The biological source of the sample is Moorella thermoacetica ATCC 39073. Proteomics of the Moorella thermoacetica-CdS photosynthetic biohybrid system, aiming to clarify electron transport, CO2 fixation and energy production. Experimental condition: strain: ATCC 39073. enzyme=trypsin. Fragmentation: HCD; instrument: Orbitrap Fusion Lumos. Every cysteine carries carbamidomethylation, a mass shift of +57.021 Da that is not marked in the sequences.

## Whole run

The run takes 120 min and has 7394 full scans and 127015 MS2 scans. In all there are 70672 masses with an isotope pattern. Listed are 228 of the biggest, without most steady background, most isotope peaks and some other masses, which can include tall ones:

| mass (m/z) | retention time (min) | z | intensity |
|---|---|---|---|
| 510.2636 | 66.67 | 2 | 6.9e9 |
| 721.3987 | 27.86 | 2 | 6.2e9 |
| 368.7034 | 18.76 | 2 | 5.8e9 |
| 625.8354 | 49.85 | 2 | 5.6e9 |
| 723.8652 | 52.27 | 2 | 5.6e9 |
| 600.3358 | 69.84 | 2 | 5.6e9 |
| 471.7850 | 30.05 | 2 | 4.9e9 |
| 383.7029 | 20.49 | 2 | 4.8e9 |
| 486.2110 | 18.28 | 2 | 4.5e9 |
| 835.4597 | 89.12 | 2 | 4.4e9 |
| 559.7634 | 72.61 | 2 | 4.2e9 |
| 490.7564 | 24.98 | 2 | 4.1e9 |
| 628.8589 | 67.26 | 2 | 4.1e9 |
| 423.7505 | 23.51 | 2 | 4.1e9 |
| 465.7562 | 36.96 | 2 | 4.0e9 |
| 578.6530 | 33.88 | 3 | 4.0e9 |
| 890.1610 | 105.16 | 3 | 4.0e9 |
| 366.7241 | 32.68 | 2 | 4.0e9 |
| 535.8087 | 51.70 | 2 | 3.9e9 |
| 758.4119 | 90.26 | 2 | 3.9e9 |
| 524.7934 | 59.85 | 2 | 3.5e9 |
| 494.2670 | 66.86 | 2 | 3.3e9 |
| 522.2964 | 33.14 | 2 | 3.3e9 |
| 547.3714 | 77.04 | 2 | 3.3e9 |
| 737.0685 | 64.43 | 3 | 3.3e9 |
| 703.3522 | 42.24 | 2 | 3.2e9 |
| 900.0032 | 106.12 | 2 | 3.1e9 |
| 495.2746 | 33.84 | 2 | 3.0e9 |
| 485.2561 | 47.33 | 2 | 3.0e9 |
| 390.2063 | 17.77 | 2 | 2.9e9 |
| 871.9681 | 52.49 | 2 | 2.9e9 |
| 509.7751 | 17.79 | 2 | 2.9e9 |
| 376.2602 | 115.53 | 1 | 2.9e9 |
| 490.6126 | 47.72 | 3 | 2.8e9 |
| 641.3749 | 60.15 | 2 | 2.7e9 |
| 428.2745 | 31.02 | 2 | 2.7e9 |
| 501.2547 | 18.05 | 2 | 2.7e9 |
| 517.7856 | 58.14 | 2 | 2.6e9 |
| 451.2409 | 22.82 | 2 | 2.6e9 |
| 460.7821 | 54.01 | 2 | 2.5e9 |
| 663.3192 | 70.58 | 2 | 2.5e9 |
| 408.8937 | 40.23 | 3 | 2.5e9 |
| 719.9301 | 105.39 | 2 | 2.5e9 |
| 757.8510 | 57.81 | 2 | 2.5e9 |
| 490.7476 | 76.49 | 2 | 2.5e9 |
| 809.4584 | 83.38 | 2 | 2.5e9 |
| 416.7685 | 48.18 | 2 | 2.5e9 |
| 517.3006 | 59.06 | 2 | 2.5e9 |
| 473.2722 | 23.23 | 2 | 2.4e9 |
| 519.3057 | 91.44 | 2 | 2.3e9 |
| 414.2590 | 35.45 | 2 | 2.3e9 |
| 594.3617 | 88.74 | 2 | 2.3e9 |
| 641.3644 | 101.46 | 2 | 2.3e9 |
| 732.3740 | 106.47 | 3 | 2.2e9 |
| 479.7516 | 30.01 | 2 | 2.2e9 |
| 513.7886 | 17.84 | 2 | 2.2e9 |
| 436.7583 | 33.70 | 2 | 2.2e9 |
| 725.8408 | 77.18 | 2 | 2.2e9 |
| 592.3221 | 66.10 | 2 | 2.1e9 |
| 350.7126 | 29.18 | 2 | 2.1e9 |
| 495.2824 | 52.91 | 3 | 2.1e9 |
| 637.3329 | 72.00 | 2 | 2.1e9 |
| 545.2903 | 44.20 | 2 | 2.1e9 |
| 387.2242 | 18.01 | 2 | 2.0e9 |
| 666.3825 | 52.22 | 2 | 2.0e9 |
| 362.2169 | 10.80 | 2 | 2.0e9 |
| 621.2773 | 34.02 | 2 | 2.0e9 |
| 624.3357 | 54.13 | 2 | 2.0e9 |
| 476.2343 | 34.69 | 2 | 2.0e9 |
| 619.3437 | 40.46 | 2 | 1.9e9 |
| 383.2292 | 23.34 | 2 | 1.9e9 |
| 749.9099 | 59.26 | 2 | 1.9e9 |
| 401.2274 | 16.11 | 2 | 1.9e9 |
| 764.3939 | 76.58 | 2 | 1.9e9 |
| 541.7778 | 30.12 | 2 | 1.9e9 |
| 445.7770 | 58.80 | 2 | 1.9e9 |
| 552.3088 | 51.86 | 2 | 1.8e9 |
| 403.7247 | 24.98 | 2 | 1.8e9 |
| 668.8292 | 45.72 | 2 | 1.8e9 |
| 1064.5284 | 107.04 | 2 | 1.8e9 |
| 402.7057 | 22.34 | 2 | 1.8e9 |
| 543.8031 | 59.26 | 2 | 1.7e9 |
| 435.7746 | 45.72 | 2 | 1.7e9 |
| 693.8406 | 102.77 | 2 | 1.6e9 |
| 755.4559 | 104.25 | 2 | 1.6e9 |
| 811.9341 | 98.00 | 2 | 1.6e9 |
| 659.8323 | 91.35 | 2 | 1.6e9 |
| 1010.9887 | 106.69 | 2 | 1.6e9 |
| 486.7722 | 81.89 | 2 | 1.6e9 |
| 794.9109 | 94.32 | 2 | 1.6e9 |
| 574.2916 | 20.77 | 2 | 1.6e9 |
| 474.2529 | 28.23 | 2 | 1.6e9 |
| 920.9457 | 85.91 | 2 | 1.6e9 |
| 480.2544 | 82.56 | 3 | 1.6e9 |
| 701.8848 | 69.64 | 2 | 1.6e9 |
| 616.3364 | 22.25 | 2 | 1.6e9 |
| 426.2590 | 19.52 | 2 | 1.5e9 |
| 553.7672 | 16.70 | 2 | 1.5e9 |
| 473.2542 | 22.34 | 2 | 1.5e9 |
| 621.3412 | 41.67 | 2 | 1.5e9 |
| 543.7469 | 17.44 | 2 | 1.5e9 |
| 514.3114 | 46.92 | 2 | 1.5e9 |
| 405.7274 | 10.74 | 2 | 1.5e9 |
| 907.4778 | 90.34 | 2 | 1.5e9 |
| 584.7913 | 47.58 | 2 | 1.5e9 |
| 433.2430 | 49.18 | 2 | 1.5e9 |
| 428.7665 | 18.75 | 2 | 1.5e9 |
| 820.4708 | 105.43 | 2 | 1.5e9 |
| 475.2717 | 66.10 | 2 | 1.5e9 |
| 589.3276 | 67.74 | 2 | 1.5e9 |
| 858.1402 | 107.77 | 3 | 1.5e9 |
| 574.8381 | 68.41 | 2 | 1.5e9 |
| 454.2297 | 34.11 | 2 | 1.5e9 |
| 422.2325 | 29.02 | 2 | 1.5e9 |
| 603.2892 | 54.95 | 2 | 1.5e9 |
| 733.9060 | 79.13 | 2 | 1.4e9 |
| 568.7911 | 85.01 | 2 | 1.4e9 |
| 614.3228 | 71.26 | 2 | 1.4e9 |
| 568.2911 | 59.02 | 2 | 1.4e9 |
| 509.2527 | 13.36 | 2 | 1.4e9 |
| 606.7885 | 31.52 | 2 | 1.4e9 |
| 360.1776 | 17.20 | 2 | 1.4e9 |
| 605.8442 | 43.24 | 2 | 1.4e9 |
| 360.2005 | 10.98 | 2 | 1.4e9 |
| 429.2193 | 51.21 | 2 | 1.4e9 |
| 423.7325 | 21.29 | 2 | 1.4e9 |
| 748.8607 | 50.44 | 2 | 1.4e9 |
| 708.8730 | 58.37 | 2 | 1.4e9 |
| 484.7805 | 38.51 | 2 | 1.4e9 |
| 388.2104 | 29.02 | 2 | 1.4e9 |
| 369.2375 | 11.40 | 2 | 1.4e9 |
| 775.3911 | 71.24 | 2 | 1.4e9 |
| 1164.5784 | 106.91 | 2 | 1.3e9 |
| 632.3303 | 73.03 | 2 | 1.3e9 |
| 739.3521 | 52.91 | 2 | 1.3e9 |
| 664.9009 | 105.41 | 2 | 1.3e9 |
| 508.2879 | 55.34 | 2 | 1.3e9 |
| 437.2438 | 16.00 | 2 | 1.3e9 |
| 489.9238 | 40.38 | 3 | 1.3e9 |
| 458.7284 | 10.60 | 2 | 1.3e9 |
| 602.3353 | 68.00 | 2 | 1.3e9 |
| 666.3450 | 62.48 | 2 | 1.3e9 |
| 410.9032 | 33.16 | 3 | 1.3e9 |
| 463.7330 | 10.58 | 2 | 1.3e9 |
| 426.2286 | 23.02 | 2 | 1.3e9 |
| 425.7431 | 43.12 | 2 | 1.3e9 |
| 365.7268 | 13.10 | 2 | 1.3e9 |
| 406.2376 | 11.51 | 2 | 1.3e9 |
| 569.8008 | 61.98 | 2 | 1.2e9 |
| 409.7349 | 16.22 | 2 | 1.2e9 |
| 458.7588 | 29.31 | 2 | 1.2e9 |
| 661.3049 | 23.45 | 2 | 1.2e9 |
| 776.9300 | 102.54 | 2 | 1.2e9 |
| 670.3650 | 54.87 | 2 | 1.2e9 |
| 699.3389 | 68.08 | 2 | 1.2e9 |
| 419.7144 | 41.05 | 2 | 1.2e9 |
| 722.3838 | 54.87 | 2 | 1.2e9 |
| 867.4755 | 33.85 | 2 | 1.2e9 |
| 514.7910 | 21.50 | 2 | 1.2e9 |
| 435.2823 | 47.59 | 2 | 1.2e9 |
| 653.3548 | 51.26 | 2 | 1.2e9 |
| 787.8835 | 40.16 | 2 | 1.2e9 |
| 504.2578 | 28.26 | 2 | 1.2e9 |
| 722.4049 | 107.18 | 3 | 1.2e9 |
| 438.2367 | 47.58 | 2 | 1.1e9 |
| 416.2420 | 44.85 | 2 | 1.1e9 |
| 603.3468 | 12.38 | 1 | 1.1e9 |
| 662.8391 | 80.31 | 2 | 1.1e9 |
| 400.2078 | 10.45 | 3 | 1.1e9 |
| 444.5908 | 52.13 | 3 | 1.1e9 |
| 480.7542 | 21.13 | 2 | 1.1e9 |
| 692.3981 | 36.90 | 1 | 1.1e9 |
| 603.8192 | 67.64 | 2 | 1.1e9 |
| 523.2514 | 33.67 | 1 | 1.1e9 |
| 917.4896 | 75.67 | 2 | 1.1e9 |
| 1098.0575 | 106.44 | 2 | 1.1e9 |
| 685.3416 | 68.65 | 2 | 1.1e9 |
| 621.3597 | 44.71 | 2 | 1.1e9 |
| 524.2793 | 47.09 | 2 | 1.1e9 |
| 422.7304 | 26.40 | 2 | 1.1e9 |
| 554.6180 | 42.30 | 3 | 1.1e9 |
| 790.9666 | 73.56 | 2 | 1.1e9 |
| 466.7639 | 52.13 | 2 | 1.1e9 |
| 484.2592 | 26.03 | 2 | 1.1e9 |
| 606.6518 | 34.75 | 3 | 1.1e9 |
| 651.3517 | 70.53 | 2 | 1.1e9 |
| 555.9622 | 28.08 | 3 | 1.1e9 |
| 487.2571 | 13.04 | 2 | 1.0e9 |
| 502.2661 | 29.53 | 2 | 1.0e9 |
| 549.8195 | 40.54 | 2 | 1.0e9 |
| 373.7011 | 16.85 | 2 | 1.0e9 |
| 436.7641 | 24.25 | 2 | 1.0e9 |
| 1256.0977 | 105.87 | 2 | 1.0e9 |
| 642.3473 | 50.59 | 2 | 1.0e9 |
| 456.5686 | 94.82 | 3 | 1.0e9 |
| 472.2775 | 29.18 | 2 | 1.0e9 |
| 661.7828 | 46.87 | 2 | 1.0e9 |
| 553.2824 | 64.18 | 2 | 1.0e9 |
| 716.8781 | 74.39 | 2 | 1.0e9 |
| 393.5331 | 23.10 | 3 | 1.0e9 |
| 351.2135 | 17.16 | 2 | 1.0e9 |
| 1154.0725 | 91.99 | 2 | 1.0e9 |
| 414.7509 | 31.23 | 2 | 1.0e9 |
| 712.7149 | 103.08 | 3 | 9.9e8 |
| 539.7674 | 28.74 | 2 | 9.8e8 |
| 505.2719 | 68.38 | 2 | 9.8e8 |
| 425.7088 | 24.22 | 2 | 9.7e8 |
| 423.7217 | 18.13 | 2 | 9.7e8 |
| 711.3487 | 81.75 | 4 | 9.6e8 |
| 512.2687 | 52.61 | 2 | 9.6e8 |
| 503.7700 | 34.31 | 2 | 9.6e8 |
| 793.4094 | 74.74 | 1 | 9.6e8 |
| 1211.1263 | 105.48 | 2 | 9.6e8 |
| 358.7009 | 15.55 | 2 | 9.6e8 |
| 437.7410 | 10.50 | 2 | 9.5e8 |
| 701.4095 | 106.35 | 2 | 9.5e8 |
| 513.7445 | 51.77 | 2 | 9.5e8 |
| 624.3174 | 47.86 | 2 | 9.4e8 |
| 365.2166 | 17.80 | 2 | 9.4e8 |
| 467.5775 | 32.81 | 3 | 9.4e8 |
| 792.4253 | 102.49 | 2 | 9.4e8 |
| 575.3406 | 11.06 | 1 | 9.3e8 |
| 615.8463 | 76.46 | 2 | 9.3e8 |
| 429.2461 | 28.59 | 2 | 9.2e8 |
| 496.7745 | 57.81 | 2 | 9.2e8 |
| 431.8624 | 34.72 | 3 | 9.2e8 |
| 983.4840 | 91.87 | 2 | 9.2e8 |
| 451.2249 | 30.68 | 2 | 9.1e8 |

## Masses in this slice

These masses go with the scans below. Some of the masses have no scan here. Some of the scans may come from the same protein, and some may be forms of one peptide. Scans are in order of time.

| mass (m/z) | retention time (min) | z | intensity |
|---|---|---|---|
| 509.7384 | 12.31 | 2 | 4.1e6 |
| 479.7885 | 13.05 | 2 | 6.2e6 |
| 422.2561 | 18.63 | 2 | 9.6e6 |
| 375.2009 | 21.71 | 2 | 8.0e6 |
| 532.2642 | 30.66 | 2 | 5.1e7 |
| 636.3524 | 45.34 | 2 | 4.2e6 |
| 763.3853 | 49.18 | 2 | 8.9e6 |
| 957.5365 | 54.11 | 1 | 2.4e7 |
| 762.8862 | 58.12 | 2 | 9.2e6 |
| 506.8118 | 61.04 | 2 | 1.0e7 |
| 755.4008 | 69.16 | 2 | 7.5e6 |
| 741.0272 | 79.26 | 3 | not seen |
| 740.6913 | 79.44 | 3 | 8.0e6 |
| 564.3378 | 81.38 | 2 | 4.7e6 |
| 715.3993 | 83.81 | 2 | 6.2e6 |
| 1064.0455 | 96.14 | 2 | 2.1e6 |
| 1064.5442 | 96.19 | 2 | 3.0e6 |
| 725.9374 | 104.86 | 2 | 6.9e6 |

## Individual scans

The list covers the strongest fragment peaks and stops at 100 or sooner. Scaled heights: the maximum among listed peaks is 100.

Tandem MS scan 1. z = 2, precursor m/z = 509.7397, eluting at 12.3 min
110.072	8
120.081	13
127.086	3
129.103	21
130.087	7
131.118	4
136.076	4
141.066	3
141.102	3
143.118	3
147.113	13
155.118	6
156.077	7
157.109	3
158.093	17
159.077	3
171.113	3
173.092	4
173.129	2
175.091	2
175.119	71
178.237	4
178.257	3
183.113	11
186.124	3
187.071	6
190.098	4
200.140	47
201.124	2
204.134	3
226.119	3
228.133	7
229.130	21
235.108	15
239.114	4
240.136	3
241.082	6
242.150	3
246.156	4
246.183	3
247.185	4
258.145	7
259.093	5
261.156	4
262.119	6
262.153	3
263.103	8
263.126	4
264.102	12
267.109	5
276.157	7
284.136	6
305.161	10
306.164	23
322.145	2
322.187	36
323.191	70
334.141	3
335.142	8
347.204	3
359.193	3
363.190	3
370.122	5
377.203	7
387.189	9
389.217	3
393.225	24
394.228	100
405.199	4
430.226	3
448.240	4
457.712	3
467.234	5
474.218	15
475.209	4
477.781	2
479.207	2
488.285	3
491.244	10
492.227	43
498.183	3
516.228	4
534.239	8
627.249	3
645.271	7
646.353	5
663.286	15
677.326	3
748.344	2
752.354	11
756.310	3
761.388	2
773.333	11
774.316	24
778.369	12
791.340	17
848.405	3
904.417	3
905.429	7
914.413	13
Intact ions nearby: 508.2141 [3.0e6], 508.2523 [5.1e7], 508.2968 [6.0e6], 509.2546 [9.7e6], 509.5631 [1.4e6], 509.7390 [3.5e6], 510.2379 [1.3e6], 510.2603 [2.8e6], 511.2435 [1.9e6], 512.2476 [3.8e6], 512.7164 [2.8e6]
Sequence: NLQEEEEK (confidence 99%)
Ion assignments: y1 (147.113), y2 (276.157), y3 (405.199), y4 (534.239), y5 (663.286), y6 (791.340), y7 (904.417), b2 (228.133), y1-H2O (129.103), y1-NH3 (130.087), y2-H2O (258.145), y3-H2O (387.189), y4-H2O (516.228), y5-H2O (645.271), y6-H2O (773.333), y6-NH3 (774.316), b4-H2O (467.234), a2 (200.140)

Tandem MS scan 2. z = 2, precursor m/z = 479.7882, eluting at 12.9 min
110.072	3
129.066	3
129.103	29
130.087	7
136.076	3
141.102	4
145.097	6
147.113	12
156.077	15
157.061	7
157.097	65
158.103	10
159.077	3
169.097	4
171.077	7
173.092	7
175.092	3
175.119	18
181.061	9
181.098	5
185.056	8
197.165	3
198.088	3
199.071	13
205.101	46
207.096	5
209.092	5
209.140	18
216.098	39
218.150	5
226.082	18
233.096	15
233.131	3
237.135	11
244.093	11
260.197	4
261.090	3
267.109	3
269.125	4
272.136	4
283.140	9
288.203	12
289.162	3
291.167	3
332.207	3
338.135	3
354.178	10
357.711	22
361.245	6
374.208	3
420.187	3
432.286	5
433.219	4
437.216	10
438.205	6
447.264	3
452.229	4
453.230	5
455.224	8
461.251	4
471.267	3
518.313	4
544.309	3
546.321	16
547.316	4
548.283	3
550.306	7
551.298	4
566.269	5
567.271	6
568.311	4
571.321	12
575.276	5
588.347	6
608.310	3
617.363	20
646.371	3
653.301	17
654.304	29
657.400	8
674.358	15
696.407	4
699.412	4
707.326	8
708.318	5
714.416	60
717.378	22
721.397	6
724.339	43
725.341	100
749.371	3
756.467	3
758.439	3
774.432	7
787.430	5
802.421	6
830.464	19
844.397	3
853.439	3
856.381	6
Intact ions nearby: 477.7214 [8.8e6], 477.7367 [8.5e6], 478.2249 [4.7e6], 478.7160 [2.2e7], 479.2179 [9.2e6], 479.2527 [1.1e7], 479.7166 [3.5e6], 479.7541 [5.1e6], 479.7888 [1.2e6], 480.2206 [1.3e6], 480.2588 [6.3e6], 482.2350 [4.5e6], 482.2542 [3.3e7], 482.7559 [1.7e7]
Sequence: KLETLQAR (confidence 90%)
Ion assignments: y1 (175.119), y3 (374.208), y5 (588.347), y6 (717.378), y7 (830.464), y5-NH3 (571.321), parent-NH3(2+) (471.267)

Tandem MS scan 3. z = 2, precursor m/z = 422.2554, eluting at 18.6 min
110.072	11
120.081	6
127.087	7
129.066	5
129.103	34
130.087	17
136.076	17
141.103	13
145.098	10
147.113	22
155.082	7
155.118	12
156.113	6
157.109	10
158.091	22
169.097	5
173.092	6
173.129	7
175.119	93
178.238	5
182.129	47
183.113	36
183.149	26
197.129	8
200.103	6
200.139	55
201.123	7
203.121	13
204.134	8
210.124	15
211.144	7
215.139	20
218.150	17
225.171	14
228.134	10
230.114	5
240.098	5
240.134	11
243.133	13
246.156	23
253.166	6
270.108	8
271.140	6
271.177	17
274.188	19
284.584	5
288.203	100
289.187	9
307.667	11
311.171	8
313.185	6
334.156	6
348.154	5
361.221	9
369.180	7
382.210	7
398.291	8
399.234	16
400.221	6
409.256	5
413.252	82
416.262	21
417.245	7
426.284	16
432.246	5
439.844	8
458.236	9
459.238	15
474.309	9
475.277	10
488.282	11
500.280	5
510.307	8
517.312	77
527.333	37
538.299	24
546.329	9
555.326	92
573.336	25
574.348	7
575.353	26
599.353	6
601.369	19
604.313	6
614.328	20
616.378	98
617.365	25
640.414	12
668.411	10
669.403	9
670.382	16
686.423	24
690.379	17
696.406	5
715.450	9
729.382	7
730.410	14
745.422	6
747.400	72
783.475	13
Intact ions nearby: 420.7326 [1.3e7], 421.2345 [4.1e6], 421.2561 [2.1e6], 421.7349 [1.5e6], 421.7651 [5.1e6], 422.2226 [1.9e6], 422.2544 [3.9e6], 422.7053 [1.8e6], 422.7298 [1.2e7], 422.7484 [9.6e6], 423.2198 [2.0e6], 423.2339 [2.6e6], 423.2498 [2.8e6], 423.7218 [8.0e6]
Sequence: QVVTQLR (confidence 99%)
Ion assignments: y1 (175.119), y2 (288.203), y3 (416.262), y4 (517.312), y5 (616.378), y6 (715.450), b2 (228.134), y1-H2O (157.109), y1-NH3 (158.091), y2-NH3 (271.177), y3-NH3 (399.234), y4-NH3 (500.280), y5-NH3 (599.353), b2-H2O (210.124), b5-H2O (538.299), a2 (200.139), parent-H2O(2+) (413.252)
Probable second peptide in the scan: RLGVEIR/2 at m/z 421.76, with y3 (417.245), b4 (426.284), b5 (555.326), y5 (573.336), b6 (668.411), y6 (686.423)

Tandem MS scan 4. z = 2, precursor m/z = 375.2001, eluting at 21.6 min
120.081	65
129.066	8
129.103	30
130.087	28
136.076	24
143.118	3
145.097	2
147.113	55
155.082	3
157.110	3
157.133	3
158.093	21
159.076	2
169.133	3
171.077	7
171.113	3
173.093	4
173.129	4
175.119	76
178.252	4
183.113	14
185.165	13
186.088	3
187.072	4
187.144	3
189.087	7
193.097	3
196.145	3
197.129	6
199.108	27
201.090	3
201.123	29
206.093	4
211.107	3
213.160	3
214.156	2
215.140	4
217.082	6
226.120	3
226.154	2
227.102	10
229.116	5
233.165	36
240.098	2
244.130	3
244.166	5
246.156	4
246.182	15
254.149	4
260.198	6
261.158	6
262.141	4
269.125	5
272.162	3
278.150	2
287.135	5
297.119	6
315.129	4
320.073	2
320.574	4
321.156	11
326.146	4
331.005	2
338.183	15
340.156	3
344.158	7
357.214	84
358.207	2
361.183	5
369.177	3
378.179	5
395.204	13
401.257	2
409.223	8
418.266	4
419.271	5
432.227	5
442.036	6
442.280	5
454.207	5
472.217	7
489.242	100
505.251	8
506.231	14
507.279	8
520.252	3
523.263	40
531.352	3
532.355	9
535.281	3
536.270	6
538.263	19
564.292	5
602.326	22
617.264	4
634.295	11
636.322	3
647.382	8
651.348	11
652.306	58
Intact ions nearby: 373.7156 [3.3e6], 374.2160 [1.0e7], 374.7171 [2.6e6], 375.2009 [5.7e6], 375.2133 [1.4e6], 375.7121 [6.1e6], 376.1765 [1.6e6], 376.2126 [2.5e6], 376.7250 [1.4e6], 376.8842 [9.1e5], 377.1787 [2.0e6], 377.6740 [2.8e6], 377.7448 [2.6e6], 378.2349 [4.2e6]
Sequence: FLGAGER (confidence 99%)
Ion assignments: y1 (175.119), y3 (361.183), y5 (489.242), y6 (602.326), b2 (261.158), y1-H2O (157.110), y1-NH3 (158.093), y2-NH3 (287.135), y3-NH3 (344.158), y5-NH3 (472.217), a2 (233.165), internal GAG (186.088), internal GAGE (315.129), imm. F (120.081)

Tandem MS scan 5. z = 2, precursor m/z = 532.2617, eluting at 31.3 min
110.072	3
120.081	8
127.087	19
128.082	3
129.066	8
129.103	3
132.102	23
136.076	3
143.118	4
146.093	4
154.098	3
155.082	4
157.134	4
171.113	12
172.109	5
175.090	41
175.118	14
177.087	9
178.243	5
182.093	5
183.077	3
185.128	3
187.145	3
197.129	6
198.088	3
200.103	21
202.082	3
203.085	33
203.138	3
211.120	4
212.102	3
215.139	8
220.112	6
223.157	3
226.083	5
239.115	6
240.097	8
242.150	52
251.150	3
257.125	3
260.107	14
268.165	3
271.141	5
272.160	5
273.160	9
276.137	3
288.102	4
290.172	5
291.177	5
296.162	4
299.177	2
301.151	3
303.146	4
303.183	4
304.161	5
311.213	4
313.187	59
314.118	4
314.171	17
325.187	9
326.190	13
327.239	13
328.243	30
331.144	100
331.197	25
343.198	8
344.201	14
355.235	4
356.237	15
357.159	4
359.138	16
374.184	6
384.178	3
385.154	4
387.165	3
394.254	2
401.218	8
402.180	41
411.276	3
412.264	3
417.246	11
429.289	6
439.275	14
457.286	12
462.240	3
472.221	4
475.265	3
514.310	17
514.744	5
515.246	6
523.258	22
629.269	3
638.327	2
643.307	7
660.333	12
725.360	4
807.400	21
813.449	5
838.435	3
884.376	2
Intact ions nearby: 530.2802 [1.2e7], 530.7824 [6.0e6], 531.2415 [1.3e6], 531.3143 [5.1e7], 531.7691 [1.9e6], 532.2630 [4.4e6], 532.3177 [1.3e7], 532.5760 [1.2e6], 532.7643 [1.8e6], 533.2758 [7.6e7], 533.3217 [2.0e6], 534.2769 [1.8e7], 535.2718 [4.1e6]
Sequence: QQFQDLER (confidence 90%)
Ion assignments: y1 (175.118), y2 (304.161), y3 (417.246), y5 (660.333), y6 (807.400), b2 (257.125), y4-NH3 (515.246), y5-NH3 (643.307), b2-H2O (239.115), b2-NH3 (240.097), b3-NH3 (387.165), b5-H2O (629.269), parent-H2O(2+) (523.258), imm. F (120.081)

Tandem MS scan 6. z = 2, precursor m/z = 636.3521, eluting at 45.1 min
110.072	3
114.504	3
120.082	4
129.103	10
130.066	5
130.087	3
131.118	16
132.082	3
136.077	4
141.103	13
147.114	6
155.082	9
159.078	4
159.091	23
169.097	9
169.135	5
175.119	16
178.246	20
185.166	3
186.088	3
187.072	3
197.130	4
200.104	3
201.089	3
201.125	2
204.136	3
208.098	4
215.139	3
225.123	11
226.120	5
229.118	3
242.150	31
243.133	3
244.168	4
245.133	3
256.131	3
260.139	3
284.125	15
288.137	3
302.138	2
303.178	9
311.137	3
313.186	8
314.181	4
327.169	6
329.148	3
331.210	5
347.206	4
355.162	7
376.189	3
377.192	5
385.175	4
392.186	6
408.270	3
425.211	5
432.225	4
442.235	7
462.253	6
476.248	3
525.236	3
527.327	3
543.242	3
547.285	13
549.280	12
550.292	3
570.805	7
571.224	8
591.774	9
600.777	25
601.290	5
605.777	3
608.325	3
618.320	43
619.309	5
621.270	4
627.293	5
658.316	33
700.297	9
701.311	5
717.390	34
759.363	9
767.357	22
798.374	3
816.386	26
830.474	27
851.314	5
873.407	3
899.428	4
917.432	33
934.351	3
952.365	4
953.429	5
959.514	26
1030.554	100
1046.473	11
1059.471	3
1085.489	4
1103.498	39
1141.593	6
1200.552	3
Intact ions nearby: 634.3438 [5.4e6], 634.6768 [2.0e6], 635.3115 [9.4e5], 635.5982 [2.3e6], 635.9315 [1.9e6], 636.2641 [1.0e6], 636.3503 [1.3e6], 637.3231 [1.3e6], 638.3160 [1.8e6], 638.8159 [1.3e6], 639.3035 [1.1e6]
Sequence: LQAELVAAETAR (confidence 99%)
Ion assignments: y1 (175.119), y3 (347.206), y4 (476.248), y5 (547.285), y6 (618.320), y7 (717.390), y8 (830.474), y9 (959.514), y10 (1030.554), b2 (242.150), b3 (313.186), b4 (442.235), y6-NH3 (601.290), y11-NH3 (1141.593), y11-H2O(2+) (570.805), b2-NH3 (225.123), internal QAE-H2O (311.137), internal QAE (329.148)

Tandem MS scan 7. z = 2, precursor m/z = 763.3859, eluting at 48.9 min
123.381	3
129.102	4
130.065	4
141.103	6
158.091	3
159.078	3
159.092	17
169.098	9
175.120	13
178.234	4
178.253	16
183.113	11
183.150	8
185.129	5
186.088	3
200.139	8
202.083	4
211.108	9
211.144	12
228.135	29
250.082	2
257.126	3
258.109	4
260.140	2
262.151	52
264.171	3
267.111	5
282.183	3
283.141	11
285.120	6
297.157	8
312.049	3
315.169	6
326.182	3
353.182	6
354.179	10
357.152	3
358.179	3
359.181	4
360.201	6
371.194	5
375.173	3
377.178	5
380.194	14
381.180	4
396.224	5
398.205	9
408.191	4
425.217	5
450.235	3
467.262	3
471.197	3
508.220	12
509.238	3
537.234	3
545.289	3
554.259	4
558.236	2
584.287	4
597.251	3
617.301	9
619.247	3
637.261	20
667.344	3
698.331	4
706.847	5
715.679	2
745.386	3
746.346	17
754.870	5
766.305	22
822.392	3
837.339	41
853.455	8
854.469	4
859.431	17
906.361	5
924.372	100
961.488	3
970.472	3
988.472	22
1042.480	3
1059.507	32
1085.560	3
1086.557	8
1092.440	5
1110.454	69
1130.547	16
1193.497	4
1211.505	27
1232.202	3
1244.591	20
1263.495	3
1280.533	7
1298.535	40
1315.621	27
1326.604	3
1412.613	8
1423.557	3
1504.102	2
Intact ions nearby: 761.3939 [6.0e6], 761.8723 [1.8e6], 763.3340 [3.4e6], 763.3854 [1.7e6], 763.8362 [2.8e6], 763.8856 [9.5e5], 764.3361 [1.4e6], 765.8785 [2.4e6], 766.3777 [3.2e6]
Sequence: LPANAAEIEQEANR (confidence 99%)
Ion assignments: y1 (175.120), y3 (360.201), y5 (617.301), y6 (746.346), y7 (859.431), y8 (988.472), y9 (1059.507), y10 (1130.547), y11 (1244.591), y12 (1315.621), y13(2+) (706.847), b2 (211.144), b3 (282.183), b4 (396.224), b5 (467.262), b7 (667.344), y1-NH3 (158.091), y8-H2O (970.472), y9-NH3 (1042.480), y13-NH3(2+) (698.331), b3-H2O (264.171), b5-NH3 (450.235), a2 (183.150), parent-NH3(2+) (754.870), internal ANA (257.126), internal PAN (283.141), internal IEQ-H2O (353.182), internal PANA (354.179), internal IEQ (371.194), internal PANAA (425.217), internal PANAAE (554.259)

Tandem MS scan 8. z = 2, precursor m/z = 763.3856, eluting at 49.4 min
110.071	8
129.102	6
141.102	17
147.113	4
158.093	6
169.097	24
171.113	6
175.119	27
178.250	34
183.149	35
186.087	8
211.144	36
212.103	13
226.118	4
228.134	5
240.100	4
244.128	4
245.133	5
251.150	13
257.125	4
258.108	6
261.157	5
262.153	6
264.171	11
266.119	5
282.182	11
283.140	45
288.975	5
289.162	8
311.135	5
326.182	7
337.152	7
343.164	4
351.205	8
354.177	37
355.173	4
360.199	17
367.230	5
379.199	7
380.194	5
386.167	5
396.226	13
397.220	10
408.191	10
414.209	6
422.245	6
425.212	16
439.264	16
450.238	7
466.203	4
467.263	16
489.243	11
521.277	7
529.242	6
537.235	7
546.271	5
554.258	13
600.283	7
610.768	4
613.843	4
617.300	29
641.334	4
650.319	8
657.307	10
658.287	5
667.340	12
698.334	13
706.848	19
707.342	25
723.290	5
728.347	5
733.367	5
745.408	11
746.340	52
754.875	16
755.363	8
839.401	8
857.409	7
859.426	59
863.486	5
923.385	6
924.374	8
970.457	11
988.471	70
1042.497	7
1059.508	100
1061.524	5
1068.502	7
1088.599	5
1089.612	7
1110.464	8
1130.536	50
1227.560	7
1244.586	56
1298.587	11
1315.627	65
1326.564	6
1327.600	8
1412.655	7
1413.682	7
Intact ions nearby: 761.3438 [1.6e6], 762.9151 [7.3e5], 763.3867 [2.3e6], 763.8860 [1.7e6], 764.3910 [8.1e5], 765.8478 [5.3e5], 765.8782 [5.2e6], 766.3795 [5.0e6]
Same precursor as scan 7 and at about the same time. Shared peaks include scan 7's y6, y7, y8, y9, y10, y11, y12 and y13(2+).
Sequence: LPANAAEIEQEANR (confidence 99%)
Ion assignments: y1 (175.119), y2 (289.162), y3 (360.199), y4 (489.243), y5 (617.300), y6 (746.340), y7 (859.426), y8 (988.471), y9 (1059.508), y10 (1130.536), y11 (1244.586), y12 (1315.627), y13(2+) (706.848), b2 (211.144), b3 (282.182), b4 (396.226), b5 (467.263), b7 (667.340), y1-NH3 (158.093), y8-H2O (970.457), y11-NH3 (1227.560), y12-NH3 (1298.587), y13-NH3(2+) (698.334), b3-H2O (264.171), b4-NH3 (379.199), b5-NH3 (450.238), b6-NH3 (521.277), b7-NH3 (650.319), a2 (183.149), a5 (439.264), parent-NH3(2+) (754.875), internal PA-CO (141.102), internal PA (169.097), internal AN (186.087), internal EQ-H2O (240.100), internal ANA (257.125), internal EQ (258.108), internal PAN (283.140), internal PANA (354.177), internal NAAE (386.167), internal PANAA (425.212), internal PANAAE (554.258)

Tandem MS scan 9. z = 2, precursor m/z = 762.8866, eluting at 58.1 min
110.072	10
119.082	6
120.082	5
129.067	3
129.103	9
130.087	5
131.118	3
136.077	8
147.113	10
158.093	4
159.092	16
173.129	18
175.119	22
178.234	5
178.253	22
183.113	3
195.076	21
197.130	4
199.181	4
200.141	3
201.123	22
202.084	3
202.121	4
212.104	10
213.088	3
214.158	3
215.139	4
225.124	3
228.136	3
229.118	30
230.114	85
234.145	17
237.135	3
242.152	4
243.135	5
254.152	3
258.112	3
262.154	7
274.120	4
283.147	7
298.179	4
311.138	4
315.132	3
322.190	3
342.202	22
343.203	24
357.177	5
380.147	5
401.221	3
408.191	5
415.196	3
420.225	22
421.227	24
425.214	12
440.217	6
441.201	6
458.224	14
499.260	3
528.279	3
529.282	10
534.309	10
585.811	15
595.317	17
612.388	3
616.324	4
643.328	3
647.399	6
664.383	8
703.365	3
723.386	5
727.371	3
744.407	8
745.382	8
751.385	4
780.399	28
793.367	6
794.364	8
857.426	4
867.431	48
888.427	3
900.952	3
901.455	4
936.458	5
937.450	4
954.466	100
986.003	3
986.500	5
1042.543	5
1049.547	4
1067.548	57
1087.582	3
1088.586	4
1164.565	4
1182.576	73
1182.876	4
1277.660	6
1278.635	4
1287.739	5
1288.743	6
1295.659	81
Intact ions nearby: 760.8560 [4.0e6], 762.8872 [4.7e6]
Sequence: TQLDLSSGQGLYSR (confidence 99%)
Ion assignments: y1 (175.119), y2 (262.154), y3 (425.214), y5 (595.317), y6 (723.386), y7 (780.399), y8 (867.431), y9 (954.466), y10 (1067.548), y11 (1182.576), y12 (1295.659), b2 (230.114), b4 (458.224), b7 (745.382), y1-NH3 (158.093), y3-NH3 (408.191), y9-H2O (936.458), y10-H2O (1049.547), y11-H2O (1164.565), y12-H2O (1277.660), y12-NH3 (1278.635), y13-H2O(2+) (703.365), b2-H2O (212.104), b2-NH3 (213.088), b4-H2O (440.217), b4-NH3 (441.201), b7-H2O (727.371), a2 (202.121), internal LS-CO (173.129), internal LS-H2O (183.113), internal LS (201.123), internal LD (229.118), internal QL (242.152), internal LDL (342.202), internal QLD (357.177), imm. Y (136.077)

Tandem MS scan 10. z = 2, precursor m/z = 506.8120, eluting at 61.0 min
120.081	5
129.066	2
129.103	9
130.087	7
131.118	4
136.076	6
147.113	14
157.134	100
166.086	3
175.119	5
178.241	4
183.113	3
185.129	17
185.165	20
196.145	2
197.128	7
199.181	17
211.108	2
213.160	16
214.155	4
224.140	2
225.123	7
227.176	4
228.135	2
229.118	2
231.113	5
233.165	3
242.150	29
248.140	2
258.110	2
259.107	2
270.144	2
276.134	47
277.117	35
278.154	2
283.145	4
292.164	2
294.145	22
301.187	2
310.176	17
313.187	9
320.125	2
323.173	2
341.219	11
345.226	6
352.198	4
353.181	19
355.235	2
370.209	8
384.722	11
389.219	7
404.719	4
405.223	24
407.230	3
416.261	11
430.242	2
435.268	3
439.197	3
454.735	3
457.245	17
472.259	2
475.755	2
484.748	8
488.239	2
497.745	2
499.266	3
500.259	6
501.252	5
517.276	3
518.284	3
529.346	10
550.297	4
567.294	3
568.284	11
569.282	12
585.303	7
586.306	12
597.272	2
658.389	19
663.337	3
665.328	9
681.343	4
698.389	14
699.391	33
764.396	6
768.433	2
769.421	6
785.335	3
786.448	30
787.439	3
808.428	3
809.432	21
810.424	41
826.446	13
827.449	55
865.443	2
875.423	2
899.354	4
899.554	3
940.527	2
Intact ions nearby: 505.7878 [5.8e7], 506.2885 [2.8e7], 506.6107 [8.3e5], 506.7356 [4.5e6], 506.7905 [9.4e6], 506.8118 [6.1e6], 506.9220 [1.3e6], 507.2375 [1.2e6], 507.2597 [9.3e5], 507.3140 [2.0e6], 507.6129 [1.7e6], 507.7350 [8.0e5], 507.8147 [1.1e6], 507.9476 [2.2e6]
Sequence: LLQEIAGLR (confidence 90%)
Ion assignments: y1 (175.119), y3 (345.226), y4 (416.261), y5 (529.346), y6 (658.389), y7 (786.448), b2 (227.176), b3 (355.235), y7-H2O (768.433), y7-NH3 (769.421), y7-H2O(2+) (384.722), a2 (199.181)
Probable second peptide in the scan: AIQLQFYK/2 at m/z 505.79, with y1 (147.113), b2 (185.129), y2 (310.176), b3 (313.187), y3 (457.245), y4 (585.303), y5 (698.389), y6 (826.446)

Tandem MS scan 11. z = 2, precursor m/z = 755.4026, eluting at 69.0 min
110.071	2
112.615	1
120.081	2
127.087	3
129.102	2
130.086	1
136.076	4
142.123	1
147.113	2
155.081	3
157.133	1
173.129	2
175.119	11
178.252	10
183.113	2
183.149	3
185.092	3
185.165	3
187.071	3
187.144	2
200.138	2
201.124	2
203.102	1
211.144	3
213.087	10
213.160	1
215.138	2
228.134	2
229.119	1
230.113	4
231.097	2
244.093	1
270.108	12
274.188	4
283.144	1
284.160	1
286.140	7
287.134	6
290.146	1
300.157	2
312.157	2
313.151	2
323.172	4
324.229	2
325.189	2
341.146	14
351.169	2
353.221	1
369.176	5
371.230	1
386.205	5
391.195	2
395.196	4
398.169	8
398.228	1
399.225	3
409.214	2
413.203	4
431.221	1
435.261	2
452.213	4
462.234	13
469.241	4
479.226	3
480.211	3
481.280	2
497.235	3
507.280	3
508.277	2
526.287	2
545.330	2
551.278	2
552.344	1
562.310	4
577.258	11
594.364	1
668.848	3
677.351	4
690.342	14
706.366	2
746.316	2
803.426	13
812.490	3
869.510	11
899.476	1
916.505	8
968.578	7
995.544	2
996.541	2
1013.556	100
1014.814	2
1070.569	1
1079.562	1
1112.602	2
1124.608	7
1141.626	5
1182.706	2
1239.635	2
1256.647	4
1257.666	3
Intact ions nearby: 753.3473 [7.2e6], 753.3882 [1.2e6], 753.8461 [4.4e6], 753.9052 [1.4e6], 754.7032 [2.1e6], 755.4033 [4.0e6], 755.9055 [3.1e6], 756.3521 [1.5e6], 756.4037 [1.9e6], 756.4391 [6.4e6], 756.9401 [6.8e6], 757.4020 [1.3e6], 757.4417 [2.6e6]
Sequence: VGPDQPLLLDATDR (confidence 99%)
Ion assignments: y1 (175.119), y2 (290.146), y3 (391.195), y4 (462.234), y5 (577.258), y6 (690.342), y7 (803.426), y8 (916.505), y9 (1013.556), y9(2+) (507.280), y10 (1141.626), y11 (1256.647), y12(2+) (677.351), b4 (369.176), b5 (497.235), y8-NH3 (899.476), y9-H2O (995.544), y9-NH3 (996.541), y10-NH3 (1124.608), y10-H2O(2+) (562.310), y11-NH3 (1239.635), y12-NH3(2+) (668.848), b4-H2O (351.169), b5-H2O (479.226), b5-NH3 (480.211), a2 (129.102), a5 (469.241), internal GP-CO (127.087), internal GP (155.081), internal PL-CO (183.149), internal PD-CO (185.092), internal DA (187.071), internal LD-CO (201.124), internal PL (211.144), internal PD (213.087), internal LD (229.119), internal DQ (244.093), internal GPD (270.108), internal LDA (300.157), internal PLL (324.229), internal PDQ (341.146), internal GPDQ (398.169)

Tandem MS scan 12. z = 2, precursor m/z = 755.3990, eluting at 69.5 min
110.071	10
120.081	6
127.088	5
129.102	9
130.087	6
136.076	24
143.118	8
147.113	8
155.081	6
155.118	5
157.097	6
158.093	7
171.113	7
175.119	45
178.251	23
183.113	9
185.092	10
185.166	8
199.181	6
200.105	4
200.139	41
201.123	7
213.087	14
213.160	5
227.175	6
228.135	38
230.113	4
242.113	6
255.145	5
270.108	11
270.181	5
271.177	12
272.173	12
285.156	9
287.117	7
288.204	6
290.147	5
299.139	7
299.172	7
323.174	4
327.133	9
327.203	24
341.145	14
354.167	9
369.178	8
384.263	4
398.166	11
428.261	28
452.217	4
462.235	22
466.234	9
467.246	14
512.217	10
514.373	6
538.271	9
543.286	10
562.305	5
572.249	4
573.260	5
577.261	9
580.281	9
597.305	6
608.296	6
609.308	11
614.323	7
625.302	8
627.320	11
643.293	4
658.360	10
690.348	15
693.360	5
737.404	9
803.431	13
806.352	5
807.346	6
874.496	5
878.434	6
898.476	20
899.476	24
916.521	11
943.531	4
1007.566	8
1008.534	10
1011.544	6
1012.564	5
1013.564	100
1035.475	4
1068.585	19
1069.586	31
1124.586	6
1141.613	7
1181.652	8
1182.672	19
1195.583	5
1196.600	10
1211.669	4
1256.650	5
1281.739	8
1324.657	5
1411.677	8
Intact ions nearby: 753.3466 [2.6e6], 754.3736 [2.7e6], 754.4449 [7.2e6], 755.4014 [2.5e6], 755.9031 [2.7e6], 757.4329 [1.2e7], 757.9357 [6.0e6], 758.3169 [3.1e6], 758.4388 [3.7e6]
Same precursor as scan 11. Shared peaks include that scan's y4, y5, y6, y7, y8, y9, y10 and y11.
Sequence: VGPDQPLLLDATDR (confidence 99%)
Ion assignments: y1 (175.119), y2 (290.147), y4 (462.235), y5 (577.261), y6 (690.348), y7 (803.431), y8 (916.521), y9 (1013.564), y10 (1141.613), y11 (1256.650), b2 (157.097), b4 (369.178), y1-NH3 (158.093), y8-NH3 (899.476), y10-NH3 (1124.586), y10-H2O(2+) (562.305), a2 (129.102), internal GPD (270.108), internal PDQ (341.145), internal GPDQ (398.166)

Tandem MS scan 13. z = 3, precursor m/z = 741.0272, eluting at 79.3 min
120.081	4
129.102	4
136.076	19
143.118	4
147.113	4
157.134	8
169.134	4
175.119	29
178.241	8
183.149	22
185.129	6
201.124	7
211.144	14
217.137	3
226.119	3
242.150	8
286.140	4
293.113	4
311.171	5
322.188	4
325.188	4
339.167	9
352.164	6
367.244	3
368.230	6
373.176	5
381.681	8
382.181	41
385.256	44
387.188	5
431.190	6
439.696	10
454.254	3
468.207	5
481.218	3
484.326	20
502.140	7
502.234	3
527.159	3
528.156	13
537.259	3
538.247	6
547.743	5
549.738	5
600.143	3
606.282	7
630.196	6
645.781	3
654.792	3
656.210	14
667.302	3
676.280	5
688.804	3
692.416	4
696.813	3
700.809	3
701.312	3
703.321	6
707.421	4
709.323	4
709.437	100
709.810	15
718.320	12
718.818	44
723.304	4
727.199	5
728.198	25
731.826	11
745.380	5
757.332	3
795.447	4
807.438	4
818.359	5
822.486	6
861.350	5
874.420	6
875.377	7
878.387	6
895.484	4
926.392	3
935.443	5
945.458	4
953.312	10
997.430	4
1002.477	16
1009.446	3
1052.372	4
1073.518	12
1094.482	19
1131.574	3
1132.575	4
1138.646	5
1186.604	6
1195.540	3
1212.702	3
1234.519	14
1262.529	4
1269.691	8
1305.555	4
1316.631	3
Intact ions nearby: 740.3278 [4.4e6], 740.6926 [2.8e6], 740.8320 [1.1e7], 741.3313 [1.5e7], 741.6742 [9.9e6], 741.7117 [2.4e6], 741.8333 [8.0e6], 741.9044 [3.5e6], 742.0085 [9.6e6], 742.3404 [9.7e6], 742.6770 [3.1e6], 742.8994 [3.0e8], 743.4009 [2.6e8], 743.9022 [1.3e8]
Sequence: LAGLEEEYELAGAEYQHAAR selected as M+1 (confidence 90%)
Ion assignments: y1 (175.119), y4 (454.254), y6 (745.380), y7 (874.420), y8 (945.458), y9 (1002.477), y10 (1073.518), y10(2+) (537.259), y11 (1186.604), b2 (185.129), b3 (242.150), a2 (157.134), imm. Y (136.076)

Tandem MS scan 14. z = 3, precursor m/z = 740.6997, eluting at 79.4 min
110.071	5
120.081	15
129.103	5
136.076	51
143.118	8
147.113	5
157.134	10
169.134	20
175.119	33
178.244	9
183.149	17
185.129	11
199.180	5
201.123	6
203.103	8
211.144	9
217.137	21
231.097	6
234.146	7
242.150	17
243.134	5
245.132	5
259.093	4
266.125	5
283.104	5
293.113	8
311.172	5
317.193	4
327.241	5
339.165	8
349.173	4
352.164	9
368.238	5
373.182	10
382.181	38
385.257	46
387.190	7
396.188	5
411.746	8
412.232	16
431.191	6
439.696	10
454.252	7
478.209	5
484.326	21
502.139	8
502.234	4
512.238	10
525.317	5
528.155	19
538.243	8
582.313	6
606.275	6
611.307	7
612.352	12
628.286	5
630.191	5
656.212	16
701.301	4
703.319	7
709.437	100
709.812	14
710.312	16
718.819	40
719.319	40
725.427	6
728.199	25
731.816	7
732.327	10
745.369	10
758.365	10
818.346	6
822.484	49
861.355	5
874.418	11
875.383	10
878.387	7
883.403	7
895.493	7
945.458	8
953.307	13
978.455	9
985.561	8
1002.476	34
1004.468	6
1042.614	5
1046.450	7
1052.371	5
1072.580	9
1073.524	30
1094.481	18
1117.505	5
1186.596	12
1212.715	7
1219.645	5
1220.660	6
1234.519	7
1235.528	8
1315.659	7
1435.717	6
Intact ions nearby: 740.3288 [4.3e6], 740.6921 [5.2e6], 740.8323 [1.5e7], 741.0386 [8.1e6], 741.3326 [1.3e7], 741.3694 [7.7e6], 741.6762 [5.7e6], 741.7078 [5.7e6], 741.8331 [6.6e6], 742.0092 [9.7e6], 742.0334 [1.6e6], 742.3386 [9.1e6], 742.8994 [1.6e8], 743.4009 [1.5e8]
Sequence: LAGLEEEYELAGAEYQHAAR (confidence 90%)
Ion assignments: y1 (175.119), y3 (317.193), y4 (454.252), y5 (582.313), y6 (745.369), y7 (874.418), y8 (945.458), y9 (1002.476), y10 (1073.524), y11 (1186.596), b2 (185.129), b3 (242.150), a2 (157.134), imm. H (110.071), imm. Y (136.076)

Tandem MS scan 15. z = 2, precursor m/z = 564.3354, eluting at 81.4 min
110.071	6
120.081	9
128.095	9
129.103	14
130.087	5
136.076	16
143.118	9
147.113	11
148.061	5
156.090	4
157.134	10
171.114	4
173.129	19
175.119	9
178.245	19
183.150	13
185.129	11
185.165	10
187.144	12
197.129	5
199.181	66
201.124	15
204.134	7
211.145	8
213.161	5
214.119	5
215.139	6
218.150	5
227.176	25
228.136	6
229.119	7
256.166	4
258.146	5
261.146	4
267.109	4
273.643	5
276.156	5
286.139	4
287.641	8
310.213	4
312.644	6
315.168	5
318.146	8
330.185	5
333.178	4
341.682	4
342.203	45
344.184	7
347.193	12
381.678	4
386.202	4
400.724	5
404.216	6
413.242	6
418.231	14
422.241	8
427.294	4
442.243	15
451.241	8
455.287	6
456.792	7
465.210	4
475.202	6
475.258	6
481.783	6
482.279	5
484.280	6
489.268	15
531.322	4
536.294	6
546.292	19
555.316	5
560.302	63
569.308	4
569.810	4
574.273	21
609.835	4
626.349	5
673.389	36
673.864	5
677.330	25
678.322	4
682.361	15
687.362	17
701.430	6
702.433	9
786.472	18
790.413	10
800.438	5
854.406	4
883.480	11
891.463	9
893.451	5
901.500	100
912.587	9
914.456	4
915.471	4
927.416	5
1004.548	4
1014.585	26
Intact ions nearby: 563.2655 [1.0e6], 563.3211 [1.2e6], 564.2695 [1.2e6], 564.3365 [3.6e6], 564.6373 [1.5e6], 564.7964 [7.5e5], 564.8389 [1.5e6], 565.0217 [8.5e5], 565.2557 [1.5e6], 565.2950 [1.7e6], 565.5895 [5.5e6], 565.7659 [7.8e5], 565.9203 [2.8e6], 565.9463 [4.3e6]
Sequence: ILDLLAAAAEK (confidence 99%)
Ion assignments: y1 (147.113), y2 (276.156), y3 (347.193), y4 (418.231), y5 (489.268), y6 (560.302), y7 (673.389), y8 (786.472), y9 (901.500), y10 (1014.585), b2 (227.176), b3 (342.203), b4 (455.287), y1-H2O (129.103), y1-NH3 (130.087), y2-H2O (258.146), a2 (199.181), a4 (427.294), internal LA-CO (157.134), internal LA (185.129), internal LD-CO (201.124), internal AAA (214.119), internal LD (229.119), internal LAA (256.166), internal DLLA (413.242)

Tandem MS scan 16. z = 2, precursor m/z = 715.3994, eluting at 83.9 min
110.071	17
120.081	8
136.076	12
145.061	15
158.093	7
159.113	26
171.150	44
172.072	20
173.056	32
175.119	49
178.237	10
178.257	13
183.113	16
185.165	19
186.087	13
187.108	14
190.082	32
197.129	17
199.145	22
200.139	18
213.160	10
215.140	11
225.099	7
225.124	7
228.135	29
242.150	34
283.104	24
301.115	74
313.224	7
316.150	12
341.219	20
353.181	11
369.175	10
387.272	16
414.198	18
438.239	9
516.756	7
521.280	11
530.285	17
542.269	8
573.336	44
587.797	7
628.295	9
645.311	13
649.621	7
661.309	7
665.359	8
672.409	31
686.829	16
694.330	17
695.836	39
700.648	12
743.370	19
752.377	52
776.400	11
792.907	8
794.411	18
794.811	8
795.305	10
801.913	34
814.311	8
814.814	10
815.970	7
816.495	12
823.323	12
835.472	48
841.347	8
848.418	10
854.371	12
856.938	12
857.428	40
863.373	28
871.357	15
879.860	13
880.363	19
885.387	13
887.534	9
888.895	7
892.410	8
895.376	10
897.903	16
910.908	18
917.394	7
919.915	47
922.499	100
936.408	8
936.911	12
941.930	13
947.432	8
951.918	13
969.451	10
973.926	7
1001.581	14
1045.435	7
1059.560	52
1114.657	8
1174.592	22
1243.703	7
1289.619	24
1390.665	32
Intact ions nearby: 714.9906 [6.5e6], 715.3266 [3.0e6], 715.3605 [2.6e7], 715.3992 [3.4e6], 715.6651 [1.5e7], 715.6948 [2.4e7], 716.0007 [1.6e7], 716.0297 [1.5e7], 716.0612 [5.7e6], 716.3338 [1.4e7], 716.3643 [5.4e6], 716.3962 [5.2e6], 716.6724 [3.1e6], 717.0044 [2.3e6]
Sequence: SVELNADLSLAGLK (confidence 90%)
Ion assignments: y8 (816.495), y9 (887.534), y10 (1001.581), y11 (1114.657), y12 (1243.703), b2 (187.108), b3 (316.150), a2 (159.113)
Probable second peptide in the scan: DGQLQVLTDDHSYVGELVR/3 at m/z 715.36, with b2 (173.056), y1 (175.119), y6 (672.409), y7 (835.472), y10 (1174.592), y11 (1289.619)

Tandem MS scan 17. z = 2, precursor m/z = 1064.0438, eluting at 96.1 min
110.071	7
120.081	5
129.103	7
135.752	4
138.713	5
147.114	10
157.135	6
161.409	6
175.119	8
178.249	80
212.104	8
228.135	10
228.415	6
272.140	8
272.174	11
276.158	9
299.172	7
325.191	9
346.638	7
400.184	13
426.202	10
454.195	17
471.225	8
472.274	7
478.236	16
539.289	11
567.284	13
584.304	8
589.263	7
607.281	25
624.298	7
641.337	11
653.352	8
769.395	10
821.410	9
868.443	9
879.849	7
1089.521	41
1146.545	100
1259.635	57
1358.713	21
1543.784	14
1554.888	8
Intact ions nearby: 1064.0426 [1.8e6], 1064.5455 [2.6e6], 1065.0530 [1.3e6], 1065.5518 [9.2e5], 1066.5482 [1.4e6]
Sequence: ALGDNLGQVLGPGNTLEAMEK (confidence 99%)
Ion assignments: y1 (147.114), y2 (276.158), y4 (478.236), y5 (607.281), y7 (821.410), y10 (1089.521), y11 (1146.545), y12 (1259.635), y13 (1358.713), y15 (1543.784), b5 (471.225), b6 (584.304), b7 (641.337), b8 (769.395), b9 (868.443), y1-H2O (129.103), y5-H2O (589.263), b5-NH3 (454.195), b6-NH3 (567.284), b7-NH3 (624.298), a2 (157.135), internal GPG (212.104), internal NL (228.135), internal LGQ (299.172), internal LGPG (325.191), internal LGDN (400.184)

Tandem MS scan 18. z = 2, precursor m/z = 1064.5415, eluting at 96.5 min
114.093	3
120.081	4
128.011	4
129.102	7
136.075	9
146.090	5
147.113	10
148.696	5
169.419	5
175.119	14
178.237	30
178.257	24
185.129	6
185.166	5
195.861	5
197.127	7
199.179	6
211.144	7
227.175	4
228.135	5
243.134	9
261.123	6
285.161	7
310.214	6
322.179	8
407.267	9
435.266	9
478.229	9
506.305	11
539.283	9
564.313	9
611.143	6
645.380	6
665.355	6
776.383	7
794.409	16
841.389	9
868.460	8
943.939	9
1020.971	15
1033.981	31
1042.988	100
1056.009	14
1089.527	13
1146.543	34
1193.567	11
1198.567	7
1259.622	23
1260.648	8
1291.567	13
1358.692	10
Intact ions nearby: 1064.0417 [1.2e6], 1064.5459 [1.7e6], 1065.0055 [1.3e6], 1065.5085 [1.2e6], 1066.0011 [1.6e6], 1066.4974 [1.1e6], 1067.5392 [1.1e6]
Sequence: ALGDNLGQVLGPGNTLEAMEK selected as M+1 (confidence 90%)
Ion assignments: y1 (147.113), y4 (478.229), y10 (1089.527), y11 (1146.543), y12 (1259.622), y13 (1358.692), b2 (185.129), b9 (868.460), y1-H2O (129.102)

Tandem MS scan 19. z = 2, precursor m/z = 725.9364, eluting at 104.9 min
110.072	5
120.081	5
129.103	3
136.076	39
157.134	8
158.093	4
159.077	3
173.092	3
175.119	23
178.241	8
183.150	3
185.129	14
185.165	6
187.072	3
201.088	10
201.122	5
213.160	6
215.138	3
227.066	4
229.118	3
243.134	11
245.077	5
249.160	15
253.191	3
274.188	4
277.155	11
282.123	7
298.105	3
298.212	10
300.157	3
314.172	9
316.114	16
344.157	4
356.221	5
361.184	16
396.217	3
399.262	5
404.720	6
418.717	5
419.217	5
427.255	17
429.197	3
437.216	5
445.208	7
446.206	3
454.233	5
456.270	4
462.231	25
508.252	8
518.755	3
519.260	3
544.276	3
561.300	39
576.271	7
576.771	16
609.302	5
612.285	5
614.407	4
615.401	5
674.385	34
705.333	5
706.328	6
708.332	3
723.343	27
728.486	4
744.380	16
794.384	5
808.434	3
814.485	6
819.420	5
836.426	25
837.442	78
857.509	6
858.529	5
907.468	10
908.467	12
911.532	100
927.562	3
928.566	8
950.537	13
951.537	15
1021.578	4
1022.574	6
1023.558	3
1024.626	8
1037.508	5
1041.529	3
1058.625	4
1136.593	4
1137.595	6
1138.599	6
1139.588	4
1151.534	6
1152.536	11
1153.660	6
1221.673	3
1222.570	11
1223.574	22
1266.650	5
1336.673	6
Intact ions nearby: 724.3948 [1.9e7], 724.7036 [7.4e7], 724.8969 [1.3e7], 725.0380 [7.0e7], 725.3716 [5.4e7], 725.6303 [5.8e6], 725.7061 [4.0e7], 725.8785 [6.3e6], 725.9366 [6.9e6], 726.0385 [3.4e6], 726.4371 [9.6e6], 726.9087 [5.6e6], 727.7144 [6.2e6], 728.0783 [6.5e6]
Sequence: LALEIPGAGLLEVR (confidence 99%)
Ion assignments: y1 (175.119), y2 (274.188), y8 (814.485), y9 (911.532), y9(2+) (456.270), y10 (1024.626), y11 (1153.660), b2 (185.129), b3 (298.212), b4 (427.255), y1-NH3 (158.093), a2 (157.134), a4 (399.262), internal ALE (314.172), internal LEI (356.221)
Probable second peptide in the scan: IADHATNIAEDAIYLVTGER/3 at m/z 724.70, with b3 (300.157), y3 (361.184), b4 (437.216), y4 (462.231), b5 (508.252), y5 (561.300), b6 (609.302), y6 (674.385), b7 (723.343), b8 (836.426), b9 (907.468), y8 (950.537), y10 (1136.593), b11 (1151.534), b12 (1222.570), y12 (1336.673)

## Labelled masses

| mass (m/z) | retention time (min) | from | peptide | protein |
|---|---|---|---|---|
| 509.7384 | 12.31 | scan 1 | NLQEEEEK | ATPase involved in DNA repair-like protein (Q2RHK0) |
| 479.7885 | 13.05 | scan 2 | KLETLQAR | ATPase involved in DNA repair-like protein (Q2RHK0) |
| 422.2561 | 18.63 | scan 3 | QVVTQLR | ATPase involved in DNA repair-like protein (Q2RHK0) |
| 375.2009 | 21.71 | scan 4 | FLGAGER | ATPase involved in DNA repair-like protein (Q2RHK0) |
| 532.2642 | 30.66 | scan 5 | QQFQDLER | ATPase involved in DNA repair-like protein (Q2RHK0) |
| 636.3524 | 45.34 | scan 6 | LQAELVAAETAR | ATPase involved in DNA repair-like protein (Q2RHK0) |
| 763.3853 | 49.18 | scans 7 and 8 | LPANAAEIEQEANR | ATPase involved in DNA repair-like protein (Q2RHK0) |
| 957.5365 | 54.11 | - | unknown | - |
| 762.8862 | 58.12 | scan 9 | TQLDLSSGQGLYSR | ATPase involved in DNA repair-like protein (Q2RHK0) |
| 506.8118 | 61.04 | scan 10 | LLQEIAGLR | ATPase involved in DNA repair-like protein (Q2RHK0) |
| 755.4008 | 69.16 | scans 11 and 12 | VGPDQPLLLDATDR | ATPase involved in DNA repair-like protein (Q2RHK0) |
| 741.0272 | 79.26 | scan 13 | LAGLEEEYELAGAEYQHAAR selected as M+1 | ATPase involved in DNA repair-like protein (Q2RHK0) |
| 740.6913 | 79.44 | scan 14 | LAGLEEEYELAGAEYQHAAR | ATPase involved in DNA repair-like protein (Q2RHK0) |
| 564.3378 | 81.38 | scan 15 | ILDLLAAAAEK | ATPase involved in DNA repair-like protein (Q2RHK0) |
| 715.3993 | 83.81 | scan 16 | SVELNADLSLAGLK | ATPase involved in DNA repair-like protein (Q2RHK0) |
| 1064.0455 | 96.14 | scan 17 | ALGDNLGQVLGPGNTLEAMEK | ATPase involved in DNA repair-like protein (Q2RHK0) |
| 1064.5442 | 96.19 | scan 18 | ALGDNLGQVLGPGNTLEAMEK selected as M+1 | ATPase involved in DNA repair-like protein (Q2RHK0) |
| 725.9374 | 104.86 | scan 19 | LALEIPGAGLLEVR | ATPase involved in DNA repair-like protein (Q2RHK0) |

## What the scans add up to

- Scans 1, 2, 3, 4, 5, 6, 7, 8, 9, 10, 11, 12, 13, 14, 15, 16, 17, 18 and 19: 15 peptides of ATPase involved in DNA repair-like protein (Moth_1788, Q2RHK0). These scans cover residues 455-482, 491-499, 533-553, 593-600, 603-617, 625-632, 654-665, 679-692, 716-749, 794-807, 838-844 and 864-874 of its 901 residues.